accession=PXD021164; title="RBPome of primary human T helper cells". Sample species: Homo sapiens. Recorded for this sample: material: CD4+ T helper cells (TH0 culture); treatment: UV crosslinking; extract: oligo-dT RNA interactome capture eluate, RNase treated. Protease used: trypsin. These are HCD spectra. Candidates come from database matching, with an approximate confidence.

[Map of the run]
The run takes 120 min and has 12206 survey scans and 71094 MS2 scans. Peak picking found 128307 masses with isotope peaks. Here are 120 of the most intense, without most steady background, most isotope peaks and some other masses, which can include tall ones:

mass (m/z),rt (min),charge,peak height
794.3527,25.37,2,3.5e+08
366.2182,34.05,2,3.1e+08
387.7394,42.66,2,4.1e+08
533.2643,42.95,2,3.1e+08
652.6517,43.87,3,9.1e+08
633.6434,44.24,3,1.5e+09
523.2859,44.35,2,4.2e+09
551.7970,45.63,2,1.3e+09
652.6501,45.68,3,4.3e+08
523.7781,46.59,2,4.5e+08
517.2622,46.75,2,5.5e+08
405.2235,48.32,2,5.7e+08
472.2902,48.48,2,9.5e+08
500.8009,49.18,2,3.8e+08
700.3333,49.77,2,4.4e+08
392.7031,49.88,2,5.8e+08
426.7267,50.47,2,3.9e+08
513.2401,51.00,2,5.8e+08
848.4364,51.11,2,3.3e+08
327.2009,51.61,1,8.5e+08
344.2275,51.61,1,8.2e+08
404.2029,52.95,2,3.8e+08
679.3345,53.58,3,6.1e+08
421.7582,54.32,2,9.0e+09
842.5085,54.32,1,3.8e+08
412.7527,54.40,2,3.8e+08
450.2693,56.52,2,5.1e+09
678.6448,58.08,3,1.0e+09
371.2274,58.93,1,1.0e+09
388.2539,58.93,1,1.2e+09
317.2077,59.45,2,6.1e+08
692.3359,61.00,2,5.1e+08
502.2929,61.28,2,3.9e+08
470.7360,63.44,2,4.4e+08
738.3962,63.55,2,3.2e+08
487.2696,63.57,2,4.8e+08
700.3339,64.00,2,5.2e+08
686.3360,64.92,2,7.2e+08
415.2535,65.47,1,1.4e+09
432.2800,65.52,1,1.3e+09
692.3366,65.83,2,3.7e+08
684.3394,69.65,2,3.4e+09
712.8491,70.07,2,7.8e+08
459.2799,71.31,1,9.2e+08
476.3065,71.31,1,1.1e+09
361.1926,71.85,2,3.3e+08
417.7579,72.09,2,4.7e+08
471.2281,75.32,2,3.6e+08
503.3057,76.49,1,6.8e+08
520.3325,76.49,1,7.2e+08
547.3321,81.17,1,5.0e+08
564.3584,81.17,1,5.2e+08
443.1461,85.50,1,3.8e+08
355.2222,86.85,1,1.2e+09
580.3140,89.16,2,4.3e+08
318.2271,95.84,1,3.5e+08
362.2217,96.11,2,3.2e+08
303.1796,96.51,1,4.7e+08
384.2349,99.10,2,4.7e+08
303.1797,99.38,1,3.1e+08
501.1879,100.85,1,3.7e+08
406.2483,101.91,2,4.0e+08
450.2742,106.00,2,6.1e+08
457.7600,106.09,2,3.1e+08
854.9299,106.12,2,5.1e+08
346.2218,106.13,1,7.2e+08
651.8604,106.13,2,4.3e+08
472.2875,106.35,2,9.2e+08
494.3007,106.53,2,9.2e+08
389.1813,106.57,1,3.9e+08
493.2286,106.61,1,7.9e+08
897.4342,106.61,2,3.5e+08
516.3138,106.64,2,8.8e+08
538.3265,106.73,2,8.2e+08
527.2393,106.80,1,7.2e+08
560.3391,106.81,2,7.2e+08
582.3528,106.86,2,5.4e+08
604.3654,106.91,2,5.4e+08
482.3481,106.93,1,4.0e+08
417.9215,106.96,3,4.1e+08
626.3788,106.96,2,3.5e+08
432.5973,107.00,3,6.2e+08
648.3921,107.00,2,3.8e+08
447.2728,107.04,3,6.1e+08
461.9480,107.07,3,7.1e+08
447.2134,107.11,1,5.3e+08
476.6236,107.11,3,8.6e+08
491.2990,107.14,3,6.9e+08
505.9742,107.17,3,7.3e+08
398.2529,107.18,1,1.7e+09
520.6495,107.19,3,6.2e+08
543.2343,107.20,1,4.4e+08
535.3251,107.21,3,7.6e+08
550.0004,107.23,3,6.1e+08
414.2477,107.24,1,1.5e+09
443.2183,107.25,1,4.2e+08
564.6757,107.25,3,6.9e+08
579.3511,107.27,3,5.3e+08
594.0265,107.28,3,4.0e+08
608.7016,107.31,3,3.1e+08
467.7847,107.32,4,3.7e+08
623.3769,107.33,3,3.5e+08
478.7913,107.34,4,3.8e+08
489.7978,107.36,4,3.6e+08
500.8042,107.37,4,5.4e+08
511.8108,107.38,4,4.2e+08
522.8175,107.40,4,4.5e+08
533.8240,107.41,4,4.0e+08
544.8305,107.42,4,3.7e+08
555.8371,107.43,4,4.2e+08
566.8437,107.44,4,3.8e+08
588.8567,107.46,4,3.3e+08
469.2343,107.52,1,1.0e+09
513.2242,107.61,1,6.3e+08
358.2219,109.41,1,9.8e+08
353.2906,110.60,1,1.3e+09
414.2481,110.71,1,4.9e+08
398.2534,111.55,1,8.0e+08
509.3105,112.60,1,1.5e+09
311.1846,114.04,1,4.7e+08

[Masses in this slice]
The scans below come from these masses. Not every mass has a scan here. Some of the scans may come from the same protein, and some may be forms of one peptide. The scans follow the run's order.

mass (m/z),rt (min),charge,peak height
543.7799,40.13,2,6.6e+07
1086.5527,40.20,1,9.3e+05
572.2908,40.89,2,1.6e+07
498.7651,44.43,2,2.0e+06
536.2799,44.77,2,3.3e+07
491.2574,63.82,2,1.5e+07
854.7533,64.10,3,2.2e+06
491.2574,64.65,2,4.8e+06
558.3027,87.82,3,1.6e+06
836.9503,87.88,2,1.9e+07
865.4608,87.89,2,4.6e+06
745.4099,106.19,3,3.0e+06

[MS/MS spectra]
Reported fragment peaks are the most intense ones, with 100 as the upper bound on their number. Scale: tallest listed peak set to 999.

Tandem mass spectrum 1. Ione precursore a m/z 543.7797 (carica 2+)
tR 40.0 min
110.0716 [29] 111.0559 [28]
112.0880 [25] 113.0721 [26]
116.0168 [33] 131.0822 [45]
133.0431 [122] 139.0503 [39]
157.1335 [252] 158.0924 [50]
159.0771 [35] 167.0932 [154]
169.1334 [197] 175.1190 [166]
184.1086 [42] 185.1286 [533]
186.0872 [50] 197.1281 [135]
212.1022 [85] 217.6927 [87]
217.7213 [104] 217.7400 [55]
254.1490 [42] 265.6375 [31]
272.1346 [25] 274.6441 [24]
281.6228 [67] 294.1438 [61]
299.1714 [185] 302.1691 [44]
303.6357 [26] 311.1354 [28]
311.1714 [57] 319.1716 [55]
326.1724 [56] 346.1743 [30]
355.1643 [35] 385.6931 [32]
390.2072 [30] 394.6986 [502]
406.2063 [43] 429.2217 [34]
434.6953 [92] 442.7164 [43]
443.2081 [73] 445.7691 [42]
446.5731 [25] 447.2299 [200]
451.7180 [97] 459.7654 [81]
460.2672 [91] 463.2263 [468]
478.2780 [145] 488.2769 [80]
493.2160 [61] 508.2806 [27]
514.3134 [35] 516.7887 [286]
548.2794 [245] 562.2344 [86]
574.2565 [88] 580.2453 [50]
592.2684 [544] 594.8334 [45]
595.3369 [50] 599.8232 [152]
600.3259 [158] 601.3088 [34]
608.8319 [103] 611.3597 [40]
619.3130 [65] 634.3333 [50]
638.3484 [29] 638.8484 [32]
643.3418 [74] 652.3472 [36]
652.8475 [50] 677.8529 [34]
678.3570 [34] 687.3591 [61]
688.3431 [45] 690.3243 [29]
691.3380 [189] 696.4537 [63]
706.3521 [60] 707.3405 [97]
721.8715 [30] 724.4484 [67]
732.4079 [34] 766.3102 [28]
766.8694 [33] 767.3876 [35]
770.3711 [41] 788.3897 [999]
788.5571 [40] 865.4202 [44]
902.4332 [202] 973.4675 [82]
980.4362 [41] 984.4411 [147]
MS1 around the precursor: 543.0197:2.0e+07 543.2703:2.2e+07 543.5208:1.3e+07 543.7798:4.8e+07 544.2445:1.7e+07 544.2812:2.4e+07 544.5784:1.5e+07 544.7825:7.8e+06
Proposed peptide: IANPVEGSSGR
ID confidence: 0.99
Source protein: Poly(rC)-binding protein 1 (PCBP1, Q15365)
What each peak is: imm. R-NH3 = 112.0880 | a2+ = 157.1335 | y1-NH3+ = 158.0924 | internal PV-CO = 169.1334 | y1+ = 175.1190 | internal NP-CO = 184.1086 | b2+ = 185.1286 | internal AN = 186.0872 | internal PV = 197.1281 | internal NP = 212.1022 | b3+ = 299.1714 | internal NPV = 311.1714 | y3+ = 319.1716 | internal PVE = 326.1724 | y7++ = 346.1743 | y8-H2O++ = 385.6931 | y8++ = 394.6986 | y4+ = 406.2063 | y9-H2O++ = 442.7164 | y9-NH3++ = 443.2081 | y9++ = 451.7180 | y5+ = 463.2263 | y6-H2O+ = 574.2565 | y6+ = 592.2684 | y7+ = 691.3380 | y8+ = 788.3897 | y9+ = 902.4332 | y10+ = 973.4675

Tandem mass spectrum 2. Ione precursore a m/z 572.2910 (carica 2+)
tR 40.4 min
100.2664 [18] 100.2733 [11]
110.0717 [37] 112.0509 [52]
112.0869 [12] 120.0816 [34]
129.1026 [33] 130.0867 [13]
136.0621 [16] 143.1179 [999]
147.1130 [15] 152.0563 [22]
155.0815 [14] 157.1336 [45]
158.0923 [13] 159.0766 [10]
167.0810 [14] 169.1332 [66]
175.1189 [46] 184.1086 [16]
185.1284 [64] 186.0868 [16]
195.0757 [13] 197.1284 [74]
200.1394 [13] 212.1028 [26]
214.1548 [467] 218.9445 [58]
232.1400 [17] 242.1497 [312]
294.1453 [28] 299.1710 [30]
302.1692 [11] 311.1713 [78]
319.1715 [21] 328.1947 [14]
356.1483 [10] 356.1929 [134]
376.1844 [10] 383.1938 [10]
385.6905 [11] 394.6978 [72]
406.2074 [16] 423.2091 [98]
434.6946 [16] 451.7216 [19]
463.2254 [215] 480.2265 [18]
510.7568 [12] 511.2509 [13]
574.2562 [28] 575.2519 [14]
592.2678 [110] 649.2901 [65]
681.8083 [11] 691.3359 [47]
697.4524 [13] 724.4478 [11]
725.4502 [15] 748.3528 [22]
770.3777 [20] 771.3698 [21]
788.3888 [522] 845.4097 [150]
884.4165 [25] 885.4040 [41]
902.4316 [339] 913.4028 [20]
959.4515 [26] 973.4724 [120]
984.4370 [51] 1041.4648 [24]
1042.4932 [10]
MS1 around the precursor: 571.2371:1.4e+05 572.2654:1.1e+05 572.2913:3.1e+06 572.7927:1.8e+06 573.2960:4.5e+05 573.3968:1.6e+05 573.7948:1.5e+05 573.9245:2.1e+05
Compared with scan 1, the neutral mass is about 57.02 Da heavier. Shared peaks include that scan's y5+, y6+, y7+, y8+, y8++, y9+, y9++ and y10+. Moved by the same mass: scan 1's b2+ to 242.1497, b3+ to 356.1929.
Proposed peptide: [Carbamidomethyl]-IANPVEGSSGR
ID confidence: 0.75
Source protein: Poly(rC)-binding protein 1 (PCBP1, Q15365), if the peptide is right
What each peak is: imm. R-NH3 = 112.0869 | a1+ = 143.1179 | y1-NH3+ = 158.0923 | internal PV-CO = 169.1332 | y1+ = 175.1189 | internal NP-CO = 184.1086 | internal AN = 186.0868 | internal PV = 197.1284 | internal NP = 212.1028 | a2+ = 214.1548 | y2+ = 232.1400 | b2+ = 242.1497 | internal NPV = 311.1713 | y3+ = 319.1715 | a3+ = 328.1947 | b3+ = 356.1929 | internal PVEG = 383.1938 | y8-H2O++ = 385.6905 | y8++ = 394.6978 | y4+ = 406.2074 | y9++ = 451.7216 | y5+ = 463.2254 | y6-H2O+ = 574.2562 | y6+ = 592.2678 | y7+ = 691.3359 | y8-H2O+ = 770.3777 | y8-NH3+ = 771.3698 | y8+ = 788.3888 | y9-H2O+ = 884.4165 | y9-NH3+ = 885.4040 | y9+ = 902.4316 | y10+ = 973.4724

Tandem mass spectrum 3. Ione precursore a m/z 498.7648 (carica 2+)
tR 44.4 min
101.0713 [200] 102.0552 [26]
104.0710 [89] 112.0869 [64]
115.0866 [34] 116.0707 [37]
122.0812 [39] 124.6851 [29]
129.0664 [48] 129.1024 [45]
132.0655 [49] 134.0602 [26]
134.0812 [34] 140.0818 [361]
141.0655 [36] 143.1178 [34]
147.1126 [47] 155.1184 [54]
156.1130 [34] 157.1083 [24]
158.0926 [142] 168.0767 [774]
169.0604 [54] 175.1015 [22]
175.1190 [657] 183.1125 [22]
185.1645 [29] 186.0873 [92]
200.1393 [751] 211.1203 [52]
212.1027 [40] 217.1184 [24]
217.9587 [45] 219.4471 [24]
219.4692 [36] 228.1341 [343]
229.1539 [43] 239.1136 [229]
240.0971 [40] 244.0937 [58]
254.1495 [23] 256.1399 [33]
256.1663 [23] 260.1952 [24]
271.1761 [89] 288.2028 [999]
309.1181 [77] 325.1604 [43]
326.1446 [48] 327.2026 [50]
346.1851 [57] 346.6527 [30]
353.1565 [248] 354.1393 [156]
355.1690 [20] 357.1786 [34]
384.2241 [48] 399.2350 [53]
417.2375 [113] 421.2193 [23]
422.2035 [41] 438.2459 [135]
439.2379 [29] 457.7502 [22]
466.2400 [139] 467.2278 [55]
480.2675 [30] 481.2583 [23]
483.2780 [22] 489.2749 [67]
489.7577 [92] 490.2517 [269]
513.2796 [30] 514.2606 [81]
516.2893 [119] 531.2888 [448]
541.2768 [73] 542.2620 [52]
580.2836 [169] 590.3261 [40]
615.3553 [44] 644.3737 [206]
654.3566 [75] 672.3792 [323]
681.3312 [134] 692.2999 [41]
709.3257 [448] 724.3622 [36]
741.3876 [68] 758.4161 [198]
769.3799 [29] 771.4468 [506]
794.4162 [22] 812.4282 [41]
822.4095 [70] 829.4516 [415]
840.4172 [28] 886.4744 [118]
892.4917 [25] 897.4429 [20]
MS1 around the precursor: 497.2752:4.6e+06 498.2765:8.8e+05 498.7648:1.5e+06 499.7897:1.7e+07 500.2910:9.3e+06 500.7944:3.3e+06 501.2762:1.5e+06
Proposed peptide: no reliable match

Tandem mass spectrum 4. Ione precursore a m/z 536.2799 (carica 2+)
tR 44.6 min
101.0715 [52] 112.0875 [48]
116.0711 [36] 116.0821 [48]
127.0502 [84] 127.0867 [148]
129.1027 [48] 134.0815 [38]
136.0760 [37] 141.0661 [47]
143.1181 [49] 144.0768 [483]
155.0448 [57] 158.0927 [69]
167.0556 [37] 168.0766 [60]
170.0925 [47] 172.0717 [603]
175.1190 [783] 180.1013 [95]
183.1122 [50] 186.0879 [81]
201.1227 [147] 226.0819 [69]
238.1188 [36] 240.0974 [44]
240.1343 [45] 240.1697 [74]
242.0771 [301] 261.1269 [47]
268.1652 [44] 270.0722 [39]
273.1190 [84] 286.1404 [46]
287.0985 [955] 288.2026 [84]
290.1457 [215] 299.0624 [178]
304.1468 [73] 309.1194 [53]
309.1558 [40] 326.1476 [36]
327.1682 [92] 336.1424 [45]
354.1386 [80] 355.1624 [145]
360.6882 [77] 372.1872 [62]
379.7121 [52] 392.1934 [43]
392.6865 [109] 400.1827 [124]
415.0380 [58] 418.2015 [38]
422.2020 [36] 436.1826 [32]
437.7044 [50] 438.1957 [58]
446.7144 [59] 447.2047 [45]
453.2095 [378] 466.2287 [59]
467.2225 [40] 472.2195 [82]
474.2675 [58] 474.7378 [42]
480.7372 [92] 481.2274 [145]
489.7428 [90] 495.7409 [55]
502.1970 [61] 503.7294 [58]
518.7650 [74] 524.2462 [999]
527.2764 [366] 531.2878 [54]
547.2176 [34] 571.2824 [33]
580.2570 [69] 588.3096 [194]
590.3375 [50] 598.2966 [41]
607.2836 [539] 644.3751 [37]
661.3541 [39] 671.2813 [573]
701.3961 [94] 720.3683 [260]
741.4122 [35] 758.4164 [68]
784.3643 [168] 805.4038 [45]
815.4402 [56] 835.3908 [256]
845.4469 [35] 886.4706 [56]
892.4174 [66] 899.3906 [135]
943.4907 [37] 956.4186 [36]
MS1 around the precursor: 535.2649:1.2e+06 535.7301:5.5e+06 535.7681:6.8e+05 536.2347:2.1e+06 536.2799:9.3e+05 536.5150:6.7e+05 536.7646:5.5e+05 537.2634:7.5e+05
Proposed peptide: QGANINE[Carbamidomethyl]IR
ID confidence: 0.90
Source protein: Poly(rC)-binding protein 1 (PCBP1, Q15365)
What each peak is: a1+ = 101.0715 | imm. R-NH3 = 112.0875 | a2+ = 158.0927 | b2-H2O+ = 168.0766 | y1+ = 175.1190 | b2+ = 186.0879 | b3-NH3+ = 240.0974 | y4-NH3++ = 286.1404 | y2+ = 288.2026 | b4-NH3+ = 354.1386 | b5-NH3+ = 467.2225 | y3+ = 474.2675 | p-H2O++ = 527.2764 | y4-NH3+ = 571.2824 | y4+ = 588.3096 | b6+ = 598.2966 | y5+ = 701.3961 | b7+ = 784.3643 | y6+ = 815.4402 | y7+ = 886.4706 | y8+ = 943.4907

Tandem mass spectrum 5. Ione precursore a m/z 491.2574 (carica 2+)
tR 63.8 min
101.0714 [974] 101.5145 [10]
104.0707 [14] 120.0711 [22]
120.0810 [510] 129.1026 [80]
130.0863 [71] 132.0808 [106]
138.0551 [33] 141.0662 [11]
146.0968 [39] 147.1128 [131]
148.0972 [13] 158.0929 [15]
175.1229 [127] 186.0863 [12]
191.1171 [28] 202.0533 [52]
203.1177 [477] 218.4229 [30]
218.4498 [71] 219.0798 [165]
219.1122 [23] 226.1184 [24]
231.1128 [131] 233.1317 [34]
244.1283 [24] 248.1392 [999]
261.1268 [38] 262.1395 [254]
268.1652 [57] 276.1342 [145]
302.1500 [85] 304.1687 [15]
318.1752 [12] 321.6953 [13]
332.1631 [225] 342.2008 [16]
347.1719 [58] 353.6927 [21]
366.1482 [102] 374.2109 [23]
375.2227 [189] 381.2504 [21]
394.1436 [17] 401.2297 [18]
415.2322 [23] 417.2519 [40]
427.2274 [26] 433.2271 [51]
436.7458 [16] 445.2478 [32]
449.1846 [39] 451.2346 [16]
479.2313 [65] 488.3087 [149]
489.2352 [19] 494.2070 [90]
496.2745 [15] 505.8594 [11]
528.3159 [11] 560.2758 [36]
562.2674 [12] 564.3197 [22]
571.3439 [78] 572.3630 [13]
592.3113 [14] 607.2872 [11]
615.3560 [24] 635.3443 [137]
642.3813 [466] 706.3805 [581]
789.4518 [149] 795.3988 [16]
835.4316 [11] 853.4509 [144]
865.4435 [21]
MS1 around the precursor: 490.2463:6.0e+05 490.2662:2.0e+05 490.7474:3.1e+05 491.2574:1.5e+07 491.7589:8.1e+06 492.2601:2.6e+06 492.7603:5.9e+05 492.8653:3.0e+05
Proposed peptide: [Carbamidomethyl]-AFAM[Oxidation]IIDK
ID confidence: 0.85
Source protein: Poly(rC)-binding protein 1 (PCBP1, Q15365) (or a close relative)
What each peak is: a1+ = 101.0714 | imm. F = 120.0810 | y1-H2O+ = 129.1026 | y1-NH3+ = 130.0863 | y1+ = 147.1128 | internal FA-CO = 191.1171 | internal AM[Oxidation] = 219.0798 | internal FA = 219.1122 | internal M[Oxidation]I-CO = 233.1317 | y2-H2O+ = 244.1283 | a2+ = 248.1392 | internal M[Oxidation]I = 261.1268 | y2+ = 262.1395 | b2+ = 276.1342 | y5++ = 318.1752 | y6-CH4SO++ = 321.6953 | internal AM[Oxidation]I = 332.1631 | internal IID = 342.2008 | b3+ = 347.1719 | y6++ = 353.6927 | internal FAM[Oxidation] = 366.1482 | internal M[Oxidation]II = 374.2109 | y3+ = 375.2227 | y7++ = 427.2274 | internal AM[Oxidation]II = 445.2478 | internal FAM[Oxidation]I = 479.2313 | y4+ = 488.3087 | internal M[Oxidation]IID = 489.2352 | b4+ = 494.2070 | y5-CH4SO+ = 571.3439 | b5+ = 607.2872 | y5+ = 635.3443 | y6-CH4SO+ = 642.3813 | y6+ = 706.3805 | y7-CH4SO+ = 789.4518 | y7-H2O+ = 835.4316 | y7+ = 853.4509

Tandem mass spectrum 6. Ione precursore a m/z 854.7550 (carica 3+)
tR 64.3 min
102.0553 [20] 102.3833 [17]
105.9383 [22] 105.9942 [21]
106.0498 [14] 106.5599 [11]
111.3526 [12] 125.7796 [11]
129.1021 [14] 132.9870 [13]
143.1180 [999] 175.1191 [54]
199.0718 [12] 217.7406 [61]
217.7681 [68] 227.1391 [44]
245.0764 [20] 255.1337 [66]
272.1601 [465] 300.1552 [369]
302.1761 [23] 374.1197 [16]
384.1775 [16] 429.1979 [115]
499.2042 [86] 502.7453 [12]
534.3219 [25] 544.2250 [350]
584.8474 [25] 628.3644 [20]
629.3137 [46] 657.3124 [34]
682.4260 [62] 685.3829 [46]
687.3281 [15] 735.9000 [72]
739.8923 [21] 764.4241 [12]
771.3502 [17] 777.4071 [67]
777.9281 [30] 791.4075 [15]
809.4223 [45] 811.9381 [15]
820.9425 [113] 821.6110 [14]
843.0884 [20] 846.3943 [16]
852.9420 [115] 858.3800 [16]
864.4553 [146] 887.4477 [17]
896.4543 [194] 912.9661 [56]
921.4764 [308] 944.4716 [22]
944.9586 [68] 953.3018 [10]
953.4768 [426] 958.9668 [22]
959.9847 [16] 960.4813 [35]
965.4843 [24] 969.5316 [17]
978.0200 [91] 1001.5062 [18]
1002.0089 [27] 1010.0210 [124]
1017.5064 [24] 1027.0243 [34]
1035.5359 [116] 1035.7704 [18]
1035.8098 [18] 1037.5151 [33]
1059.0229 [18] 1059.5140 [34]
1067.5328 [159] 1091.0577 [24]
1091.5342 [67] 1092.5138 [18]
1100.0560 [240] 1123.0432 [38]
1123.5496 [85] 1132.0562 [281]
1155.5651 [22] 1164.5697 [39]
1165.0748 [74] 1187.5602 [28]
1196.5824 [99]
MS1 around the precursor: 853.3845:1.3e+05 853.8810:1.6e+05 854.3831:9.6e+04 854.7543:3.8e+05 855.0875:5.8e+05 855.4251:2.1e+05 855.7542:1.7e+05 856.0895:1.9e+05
Proposed peptide: [Carbamidomethyl]-LEEDINSSM[Oxidation]TNSTAASRPPVTLR
ID confidence: 0.80
Other candidates: LE[Carbamidomethyl]EDINSSM[Oxidation]TNSTAASRPPVTLR 0.10
Source protein: Poly(rC)-binding protein 1 (PCBP1, Q15365)
What each peak is for the first candidate: imm. E = 102.0553 | a1+ = 143.1180 | y1+ = 175.1191 | internal ED = 245.0764 | a2+ = 272.1601 | b2+ = 300.1552 | internal EED = 374.1197 | b3+ = 429.1979 | y10++ = 534.3219 | b4+ = 544.2250 | y11++ = 584.8474 | y12++ = 628.3644 | a5+ = 629.3137 | b5+ = 657.3124 | y6+ = 682.4260 | y13++ = 685.3829 | y14++ = 735.9000 | b6+ = 771.3502 | y15++ = 809.4223 | y16-CH4SO++ = 820.9425 | y16++ = 852.9420 | b7+ = 858.3800 | y17-CH4SO++ = 864.4553 | y17-H2O++ = 887.4477 | y17++ = 896.4543 | y18-CH4SO++ = 921.4764 | y18-H2O++ = 944.4716 | y18-NH3++ = 944.9586 | y18++ = 953.4768 | y19-CH4SO++ = 978.0200 | y19-NH3++ = 1001.5062 | y19-NH3++ isotope = 1002.0089 | y19++ = 1010.0210 | y20-CH4SO++ = 1035.5359 | y20-NH3++ = 1059.0229 | y20++ = 1067.5328 | y21-CH4SO++ = 1100.0560 | y21-H2O++ = 1123.0432 | y21-NH3++ = 1123.5496 | y21++ = 1132.0562 | y22-CH4SO++ = 1164.5697 | y22-CH4SO++ isotope = 1165.0748 | y22-H2O++ = 1187.5602 | y22++ = 1196.5824

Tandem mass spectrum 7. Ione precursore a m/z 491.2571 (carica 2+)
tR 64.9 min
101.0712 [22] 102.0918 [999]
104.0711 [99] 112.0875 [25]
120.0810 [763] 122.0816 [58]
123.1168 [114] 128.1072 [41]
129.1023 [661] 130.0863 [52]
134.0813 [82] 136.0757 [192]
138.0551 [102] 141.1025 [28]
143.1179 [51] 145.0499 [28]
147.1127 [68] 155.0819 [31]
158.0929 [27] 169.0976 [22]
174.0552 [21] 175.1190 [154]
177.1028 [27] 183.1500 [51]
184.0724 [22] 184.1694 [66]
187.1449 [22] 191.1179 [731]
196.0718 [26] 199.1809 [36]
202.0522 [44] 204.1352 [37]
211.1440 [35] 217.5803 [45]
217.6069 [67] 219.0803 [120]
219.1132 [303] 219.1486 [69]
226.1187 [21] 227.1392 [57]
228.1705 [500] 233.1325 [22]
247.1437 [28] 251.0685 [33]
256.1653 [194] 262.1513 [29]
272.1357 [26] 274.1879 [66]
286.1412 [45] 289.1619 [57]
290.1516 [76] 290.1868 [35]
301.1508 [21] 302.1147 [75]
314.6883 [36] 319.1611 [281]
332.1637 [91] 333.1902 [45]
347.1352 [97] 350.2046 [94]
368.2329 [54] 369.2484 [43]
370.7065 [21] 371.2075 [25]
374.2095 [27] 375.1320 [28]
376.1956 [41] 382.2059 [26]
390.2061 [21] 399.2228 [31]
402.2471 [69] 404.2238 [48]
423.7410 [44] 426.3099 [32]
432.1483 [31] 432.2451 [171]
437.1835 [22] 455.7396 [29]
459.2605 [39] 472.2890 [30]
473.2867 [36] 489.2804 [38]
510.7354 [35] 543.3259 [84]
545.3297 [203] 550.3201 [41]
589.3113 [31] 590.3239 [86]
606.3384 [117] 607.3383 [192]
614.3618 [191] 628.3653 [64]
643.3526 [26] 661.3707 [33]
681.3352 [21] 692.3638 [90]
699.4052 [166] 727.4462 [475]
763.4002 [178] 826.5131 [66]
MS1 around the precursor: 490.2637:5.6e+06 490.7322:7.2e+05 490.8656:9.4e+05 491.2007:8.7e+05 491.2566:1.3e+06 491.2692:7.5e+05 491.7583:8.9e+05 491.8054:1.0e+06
Proposed peptide: AFAM[Oxidation]IID[Carbamidomethyl]K
ID confidence: 0.75
Source protein: Poly(rC)-binding protein 1 (PCBP1, Q15365) (or a close relative), if the peptide is right
What each peak is: imm. F = 120.0810 | y1-H2O+ = 129.1023 | y1-NH3+ = 130.0863 | y1+ = 147.1127 | a2+ = 191.1179 | b2+ = 219.1132 | a3+ = 262.1513 | b3-H2O+ = 272.1357 | b3+ = 290.1516 | y2-H2O+ = 301.1508 | y2+ = 319.1611 | internal AM[Oxidation]I = 332.1637 | y6-CH4SO++ = 350.2046 | internal M[Oxidation]II = 374.2095 | y6++ = 382.2059 | internal IID[Carbamidomethyl] = 399.2228 | y7-CH4SO++ = 423.7410 | y3+ = 432.2451 | b4+ = 437.1835 | y7++ = 455.7396 | p-CH4SO++ = 459.2605 | y4+ = 545.3297 | y5-CH4SO+ = 628.3653 | y5+ = 692.3638 | y6-CH4SO+ = 699.4052 | y6+ = 763.4002

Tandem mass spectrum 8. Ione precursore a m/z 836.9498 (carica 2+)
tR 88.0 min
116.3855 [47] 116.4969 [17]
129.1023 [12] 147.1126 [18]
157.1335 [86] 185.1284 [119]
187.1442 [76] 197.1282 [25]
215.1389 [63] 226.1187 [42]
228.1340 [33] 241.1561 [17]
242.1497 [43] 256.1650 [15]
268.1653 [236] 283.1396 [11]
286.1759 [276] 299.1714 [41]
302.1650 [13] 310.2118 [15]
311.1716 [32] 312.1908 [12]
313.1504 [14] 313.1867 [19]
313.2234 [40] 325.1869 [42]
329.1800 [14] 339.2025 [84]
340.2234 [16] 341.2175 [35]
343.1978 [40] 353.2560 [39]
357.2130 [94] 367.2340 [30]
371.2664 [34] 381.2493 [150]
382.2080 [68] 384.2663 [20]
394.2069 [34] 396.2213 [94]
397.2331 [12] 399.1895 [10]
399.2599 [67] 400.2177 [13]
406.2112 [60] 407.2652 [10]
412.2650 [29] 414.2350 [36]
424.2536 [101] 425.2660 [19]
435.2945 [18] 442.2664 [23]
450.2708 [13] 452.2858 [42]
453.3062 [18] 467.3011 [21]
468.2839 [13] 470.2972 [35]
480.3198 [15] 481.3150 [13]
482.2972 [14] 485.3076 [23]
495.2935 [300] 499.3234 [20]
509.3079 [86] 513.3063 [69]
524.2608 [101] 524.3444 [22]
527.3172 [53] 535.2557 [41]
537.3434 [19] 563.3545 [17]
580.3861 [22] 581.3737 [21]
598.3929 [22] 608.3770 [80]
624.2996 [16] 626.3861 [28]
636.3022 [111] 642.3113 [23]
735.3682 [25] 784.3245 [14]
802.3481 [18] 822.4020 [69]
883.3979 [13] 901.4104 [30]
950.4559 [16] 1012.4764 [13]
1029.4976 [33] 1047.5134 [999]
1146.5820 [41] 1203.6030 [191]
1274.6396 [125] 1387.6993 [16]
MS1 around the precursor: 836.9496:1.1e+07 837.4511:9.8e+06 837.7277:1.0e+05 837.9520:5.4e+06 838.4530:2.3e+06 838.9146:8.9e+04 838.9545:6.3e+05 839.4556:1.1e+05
Proposed peptide: AITIAGVPQSVTEC[Carbamidomethyl]VK
ID confidence: 0.99
Source protein: Poly(rC)-binding protein 1 (PCBP1, Q15365)
What each peak is: y1-H2O+ = 129.1023 | y1+ = 147.1126 | a2+ = 157.1335 | b2+ = 185.1284 | internal IT-CO = 187.1442 | internal VP = 197.1282 | internal IT = 215.1389 | internal PQ = 226.1187 | internal AGV = 228.1340 | internal IAG = 242.1497 | b3-H2O+ = 268.1653 | b3+ = 286.1759 | internal PQS = 313.1504 | internal VPQ = 325.1869 | internal IAGV = 341.2175 | internal TIAG = 343.1978 | a4+ = 371.2664 | b4-H2O+ = 381.2493 | internal GVPQ = 382.2080 | b4+ = 399.2599 | y3+ = 406.2112 | b5-H2O+ = 452.2858 | b5+ = 470.2972 | a6+ = 499.3234 | b6-H2O+ = 509.3079 | y9++ = 524.2608 | b6+ = 527.3172 | y4+ = 535.2557 | a7+ = 598.3929 | b7-H2O+ = 608.3770 | b7+ = 626.3861 | y5+ = 636.3022 | internal PQSVTE = 642.3113 | y6+ = 735.3682 | y7+ = 822.4020 | y8+ = 950.4559 | y9-H2O+ = 1029.4976 | y9+ = 1047.5134 | y10+ = 1146.5820 | y11+ = 1203.6030 | y12+ = 1274.6396

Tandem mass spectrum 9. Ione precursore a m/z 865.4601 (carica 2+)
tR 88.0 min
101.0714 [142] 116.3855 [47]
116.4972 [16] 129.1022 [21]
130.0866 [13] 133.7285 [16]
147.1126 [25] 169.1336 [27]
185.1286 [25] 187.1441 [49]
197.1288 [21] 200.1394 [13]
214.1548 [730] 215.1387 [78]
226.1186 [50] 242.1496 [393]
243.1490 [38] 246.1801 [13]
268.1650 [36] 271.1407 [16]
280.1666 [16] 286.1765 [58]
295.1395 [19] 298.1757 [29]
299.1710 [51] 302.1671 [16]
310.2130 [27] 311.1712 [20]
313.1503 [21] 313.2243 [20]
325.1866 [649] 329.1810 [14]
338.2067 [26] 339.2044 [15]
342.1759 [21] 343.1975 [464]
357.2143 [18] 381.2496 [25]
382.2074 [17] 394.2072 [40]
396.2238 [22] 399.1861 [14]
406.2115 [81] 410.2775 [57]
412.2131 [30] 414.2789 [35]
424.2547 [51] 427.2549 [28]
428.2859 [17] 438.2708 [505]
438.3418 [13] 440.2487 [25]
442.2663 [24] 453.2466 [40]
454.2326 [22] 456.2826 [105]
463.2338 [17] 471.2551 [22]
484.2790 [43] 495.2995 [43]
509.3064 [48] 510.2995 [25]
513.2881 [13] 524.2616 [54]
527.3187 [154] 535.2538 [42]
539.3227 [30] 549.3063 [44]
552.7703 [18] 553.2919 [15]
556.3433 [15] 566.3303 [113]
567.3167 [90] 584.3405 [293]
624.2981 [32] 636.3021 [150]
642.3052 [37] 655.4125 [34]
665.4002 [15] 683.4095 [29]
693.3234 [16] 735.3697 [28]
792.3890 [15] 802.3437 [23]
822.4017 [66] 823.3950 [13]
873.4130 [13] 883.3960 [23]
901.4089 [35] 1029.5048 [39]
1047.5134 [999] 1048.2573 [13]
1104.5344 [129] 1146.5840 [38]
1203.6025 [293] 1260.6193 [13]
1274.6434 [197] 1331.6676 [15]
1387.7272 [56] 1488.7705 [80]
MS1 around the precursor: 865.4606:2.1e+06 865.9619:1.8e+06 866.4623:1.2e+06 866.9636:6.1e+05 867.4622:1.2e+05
Against scan 8, the neutral mass is about 57.02 Da heavier. Shared peaks include that scan's y5+, y6+, y7+, y9+, y9++, y10+, y11+ and y12+. Moved by the same mass: that scan's b2+ to 242.1496, b3+ to 343.1975, b4+ to 456.2826, b5+ to 527.3187, b6+ to 584.3405.
Proposed peptide: [Carbamidomethyl]-AITIAGVPQSVTEC[Carbamidomethyl]VK
ID confidence: 0.65
Source protein: Poly(rC)-binding protein 1 (PCBP1, Q15365), if the peptide is right
What each peak is: a1+ = 101.0714 | y1-H2O+ = 129.1022 | y1-NH3+ = 130.0866 | y1+ = 147.1126 | internal VP-CO = 169.1336 | internal IA = 185.1286 | internal IT-CO = 187.1441 | internal VP = 197.1288 | a2+ = 214.1548 | internal IT = 215.1387 | internal PQ = 226.1186 | b2+ = 242.1496 | y2+ = 246.1801 | internal TIA-H2O = 268.1650 | internal TIA = 286.1765 | internal PQS-H2O = 295.1395 | internal PQS = 313.1503 | b3-H2O+ = 325.1866 | b3+ = 343.1975 | internal GVPQ = 382.2074 | y3+ = 406.2115 | a4+ = 428.2859 | b4-H2O+ = 438.2708 | b4+ = 456.2826 | b5-H2O+ = 509.3064 | y9++ = 524.2616 | b5+ = 527.3187 | y4+ = 535.2538 | a6+ = 556.3433 | b6-H2O+ = 566.3303 | b6+ = 584.3405 | y5+ = 636.3021 | internal PQSVTE = 642.3052 | a7+ = 655.4125 | b7-H2O+ = 665.4002 | b7+ = 683.4095 | y6+ = 735.3697 | y7+ = 822.4017 | y9-H2O+ = 1029.5048 | y9+ = 1047.5134 | y10+ = 1146.5840 | y11+ = 1203.6025 | y12+ = 1274.6434 | y13+ = 1387.7272 | y14+ = 1488.7705

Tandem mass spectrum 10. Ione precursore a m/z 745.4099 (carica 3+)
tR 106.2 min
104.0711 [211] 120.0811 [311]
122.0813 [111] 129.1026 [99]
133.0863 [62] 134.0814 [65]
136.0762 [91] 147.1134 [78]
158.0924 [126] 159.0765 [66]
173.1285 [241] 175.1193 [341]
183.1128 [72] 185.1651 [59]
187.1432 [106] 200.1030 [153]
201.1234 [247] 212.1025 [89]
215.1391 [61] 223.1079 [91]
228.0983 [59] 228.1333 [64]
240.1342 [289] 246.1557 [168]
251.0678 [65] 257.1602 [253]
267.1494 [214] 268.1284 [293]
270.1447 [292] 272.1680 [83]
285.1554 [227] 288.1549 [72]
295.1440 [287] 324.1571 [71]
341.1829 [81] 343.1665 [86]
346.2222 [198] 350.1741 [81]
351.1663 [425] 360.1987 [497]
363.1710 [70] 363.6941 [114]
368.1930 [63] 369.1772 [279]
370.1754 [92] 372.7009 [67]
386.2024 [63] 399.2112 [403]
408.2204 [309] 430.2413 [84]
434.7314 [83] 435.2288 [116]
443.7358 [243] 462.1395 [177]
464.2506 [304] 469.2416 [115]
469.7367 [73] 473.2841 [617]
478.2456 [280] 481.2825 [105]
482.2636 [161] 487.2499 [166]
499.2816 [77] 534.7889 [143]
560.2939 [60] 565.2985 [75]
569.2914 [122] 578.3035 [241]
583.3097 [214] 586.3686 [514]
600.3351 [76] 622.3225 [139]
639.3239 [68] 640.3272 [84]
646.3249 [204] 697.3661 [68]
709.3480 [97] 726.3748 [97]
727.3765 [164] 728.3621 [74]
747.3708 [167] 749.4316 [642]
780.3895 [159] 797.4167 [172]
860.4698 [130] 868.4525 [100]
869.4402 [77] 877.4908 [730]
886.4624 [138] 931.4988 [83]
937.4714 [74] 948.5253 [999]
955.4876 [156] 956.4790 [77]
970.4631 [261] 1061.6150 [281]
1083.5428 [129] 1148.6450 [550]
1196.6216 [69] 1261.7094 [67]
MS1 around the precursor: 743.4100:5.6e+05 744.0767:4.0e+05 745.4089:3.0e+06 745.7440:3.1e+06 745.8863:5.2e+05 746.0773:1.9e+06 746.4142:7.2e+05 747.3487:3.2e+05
Proposed peptide: unknown

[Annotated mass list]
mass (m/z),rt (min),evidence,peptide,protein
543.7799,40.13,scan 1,IANPVEGSSGR,PCBP1
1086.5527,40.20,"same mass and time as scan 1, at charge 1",IANPVEGSSGR,PCBP1
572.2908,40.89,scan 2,[Carbamidomethyl]-IANPVEGSSGR (uncertain),"PCBP1, if the peptide is right"
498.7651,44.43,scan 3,unlabelled,-
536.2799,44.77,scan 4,QGANINE[Carbamidomethyl]IR,PCBP1
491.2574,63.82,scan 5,[Carbamidomethyl]-AFAM[Oxidation]IIDK,PCBP1 (or a close relative)
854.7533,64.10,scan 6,[Carbamidomethyl]-LEEDINSSM[Oxidation]TNSTAASRPPVTLR (site uncertain),PCBP1
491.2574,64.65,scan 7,AFAM[Oxidation]IID[Carbamidomethyl]K (uncertain),"PCBP1 (or a close relative), if the peptide is right"
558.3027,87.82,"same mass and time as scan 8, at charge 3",AITIAGVPQSVTEC[Carbamidomethyl]VK,PCBP1
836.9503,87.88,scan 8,AITIAGVPQSVTEC[Carbamidomethyl]VK,PCBP1
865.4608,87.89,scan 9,[Carbamidomethyl]-AITIAGVPQSVTEC[Carbamidomethyl]VK (uncertain),"PCBP1, if the peptide is right"
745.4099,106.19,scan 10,unlabelled,-

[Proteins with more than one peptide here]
- Scans 1, 4, 5, 6 and 8: 5 peptides of Poly(rC)-binding protein 1 (PCBP1, Q15365). These scans cover residues 71-101, 145-160, 298-306 and 315-325 of its 356 residues. 1 of the peptides could also come from a close relative. Scans 2, 7 and 9 may belong here too.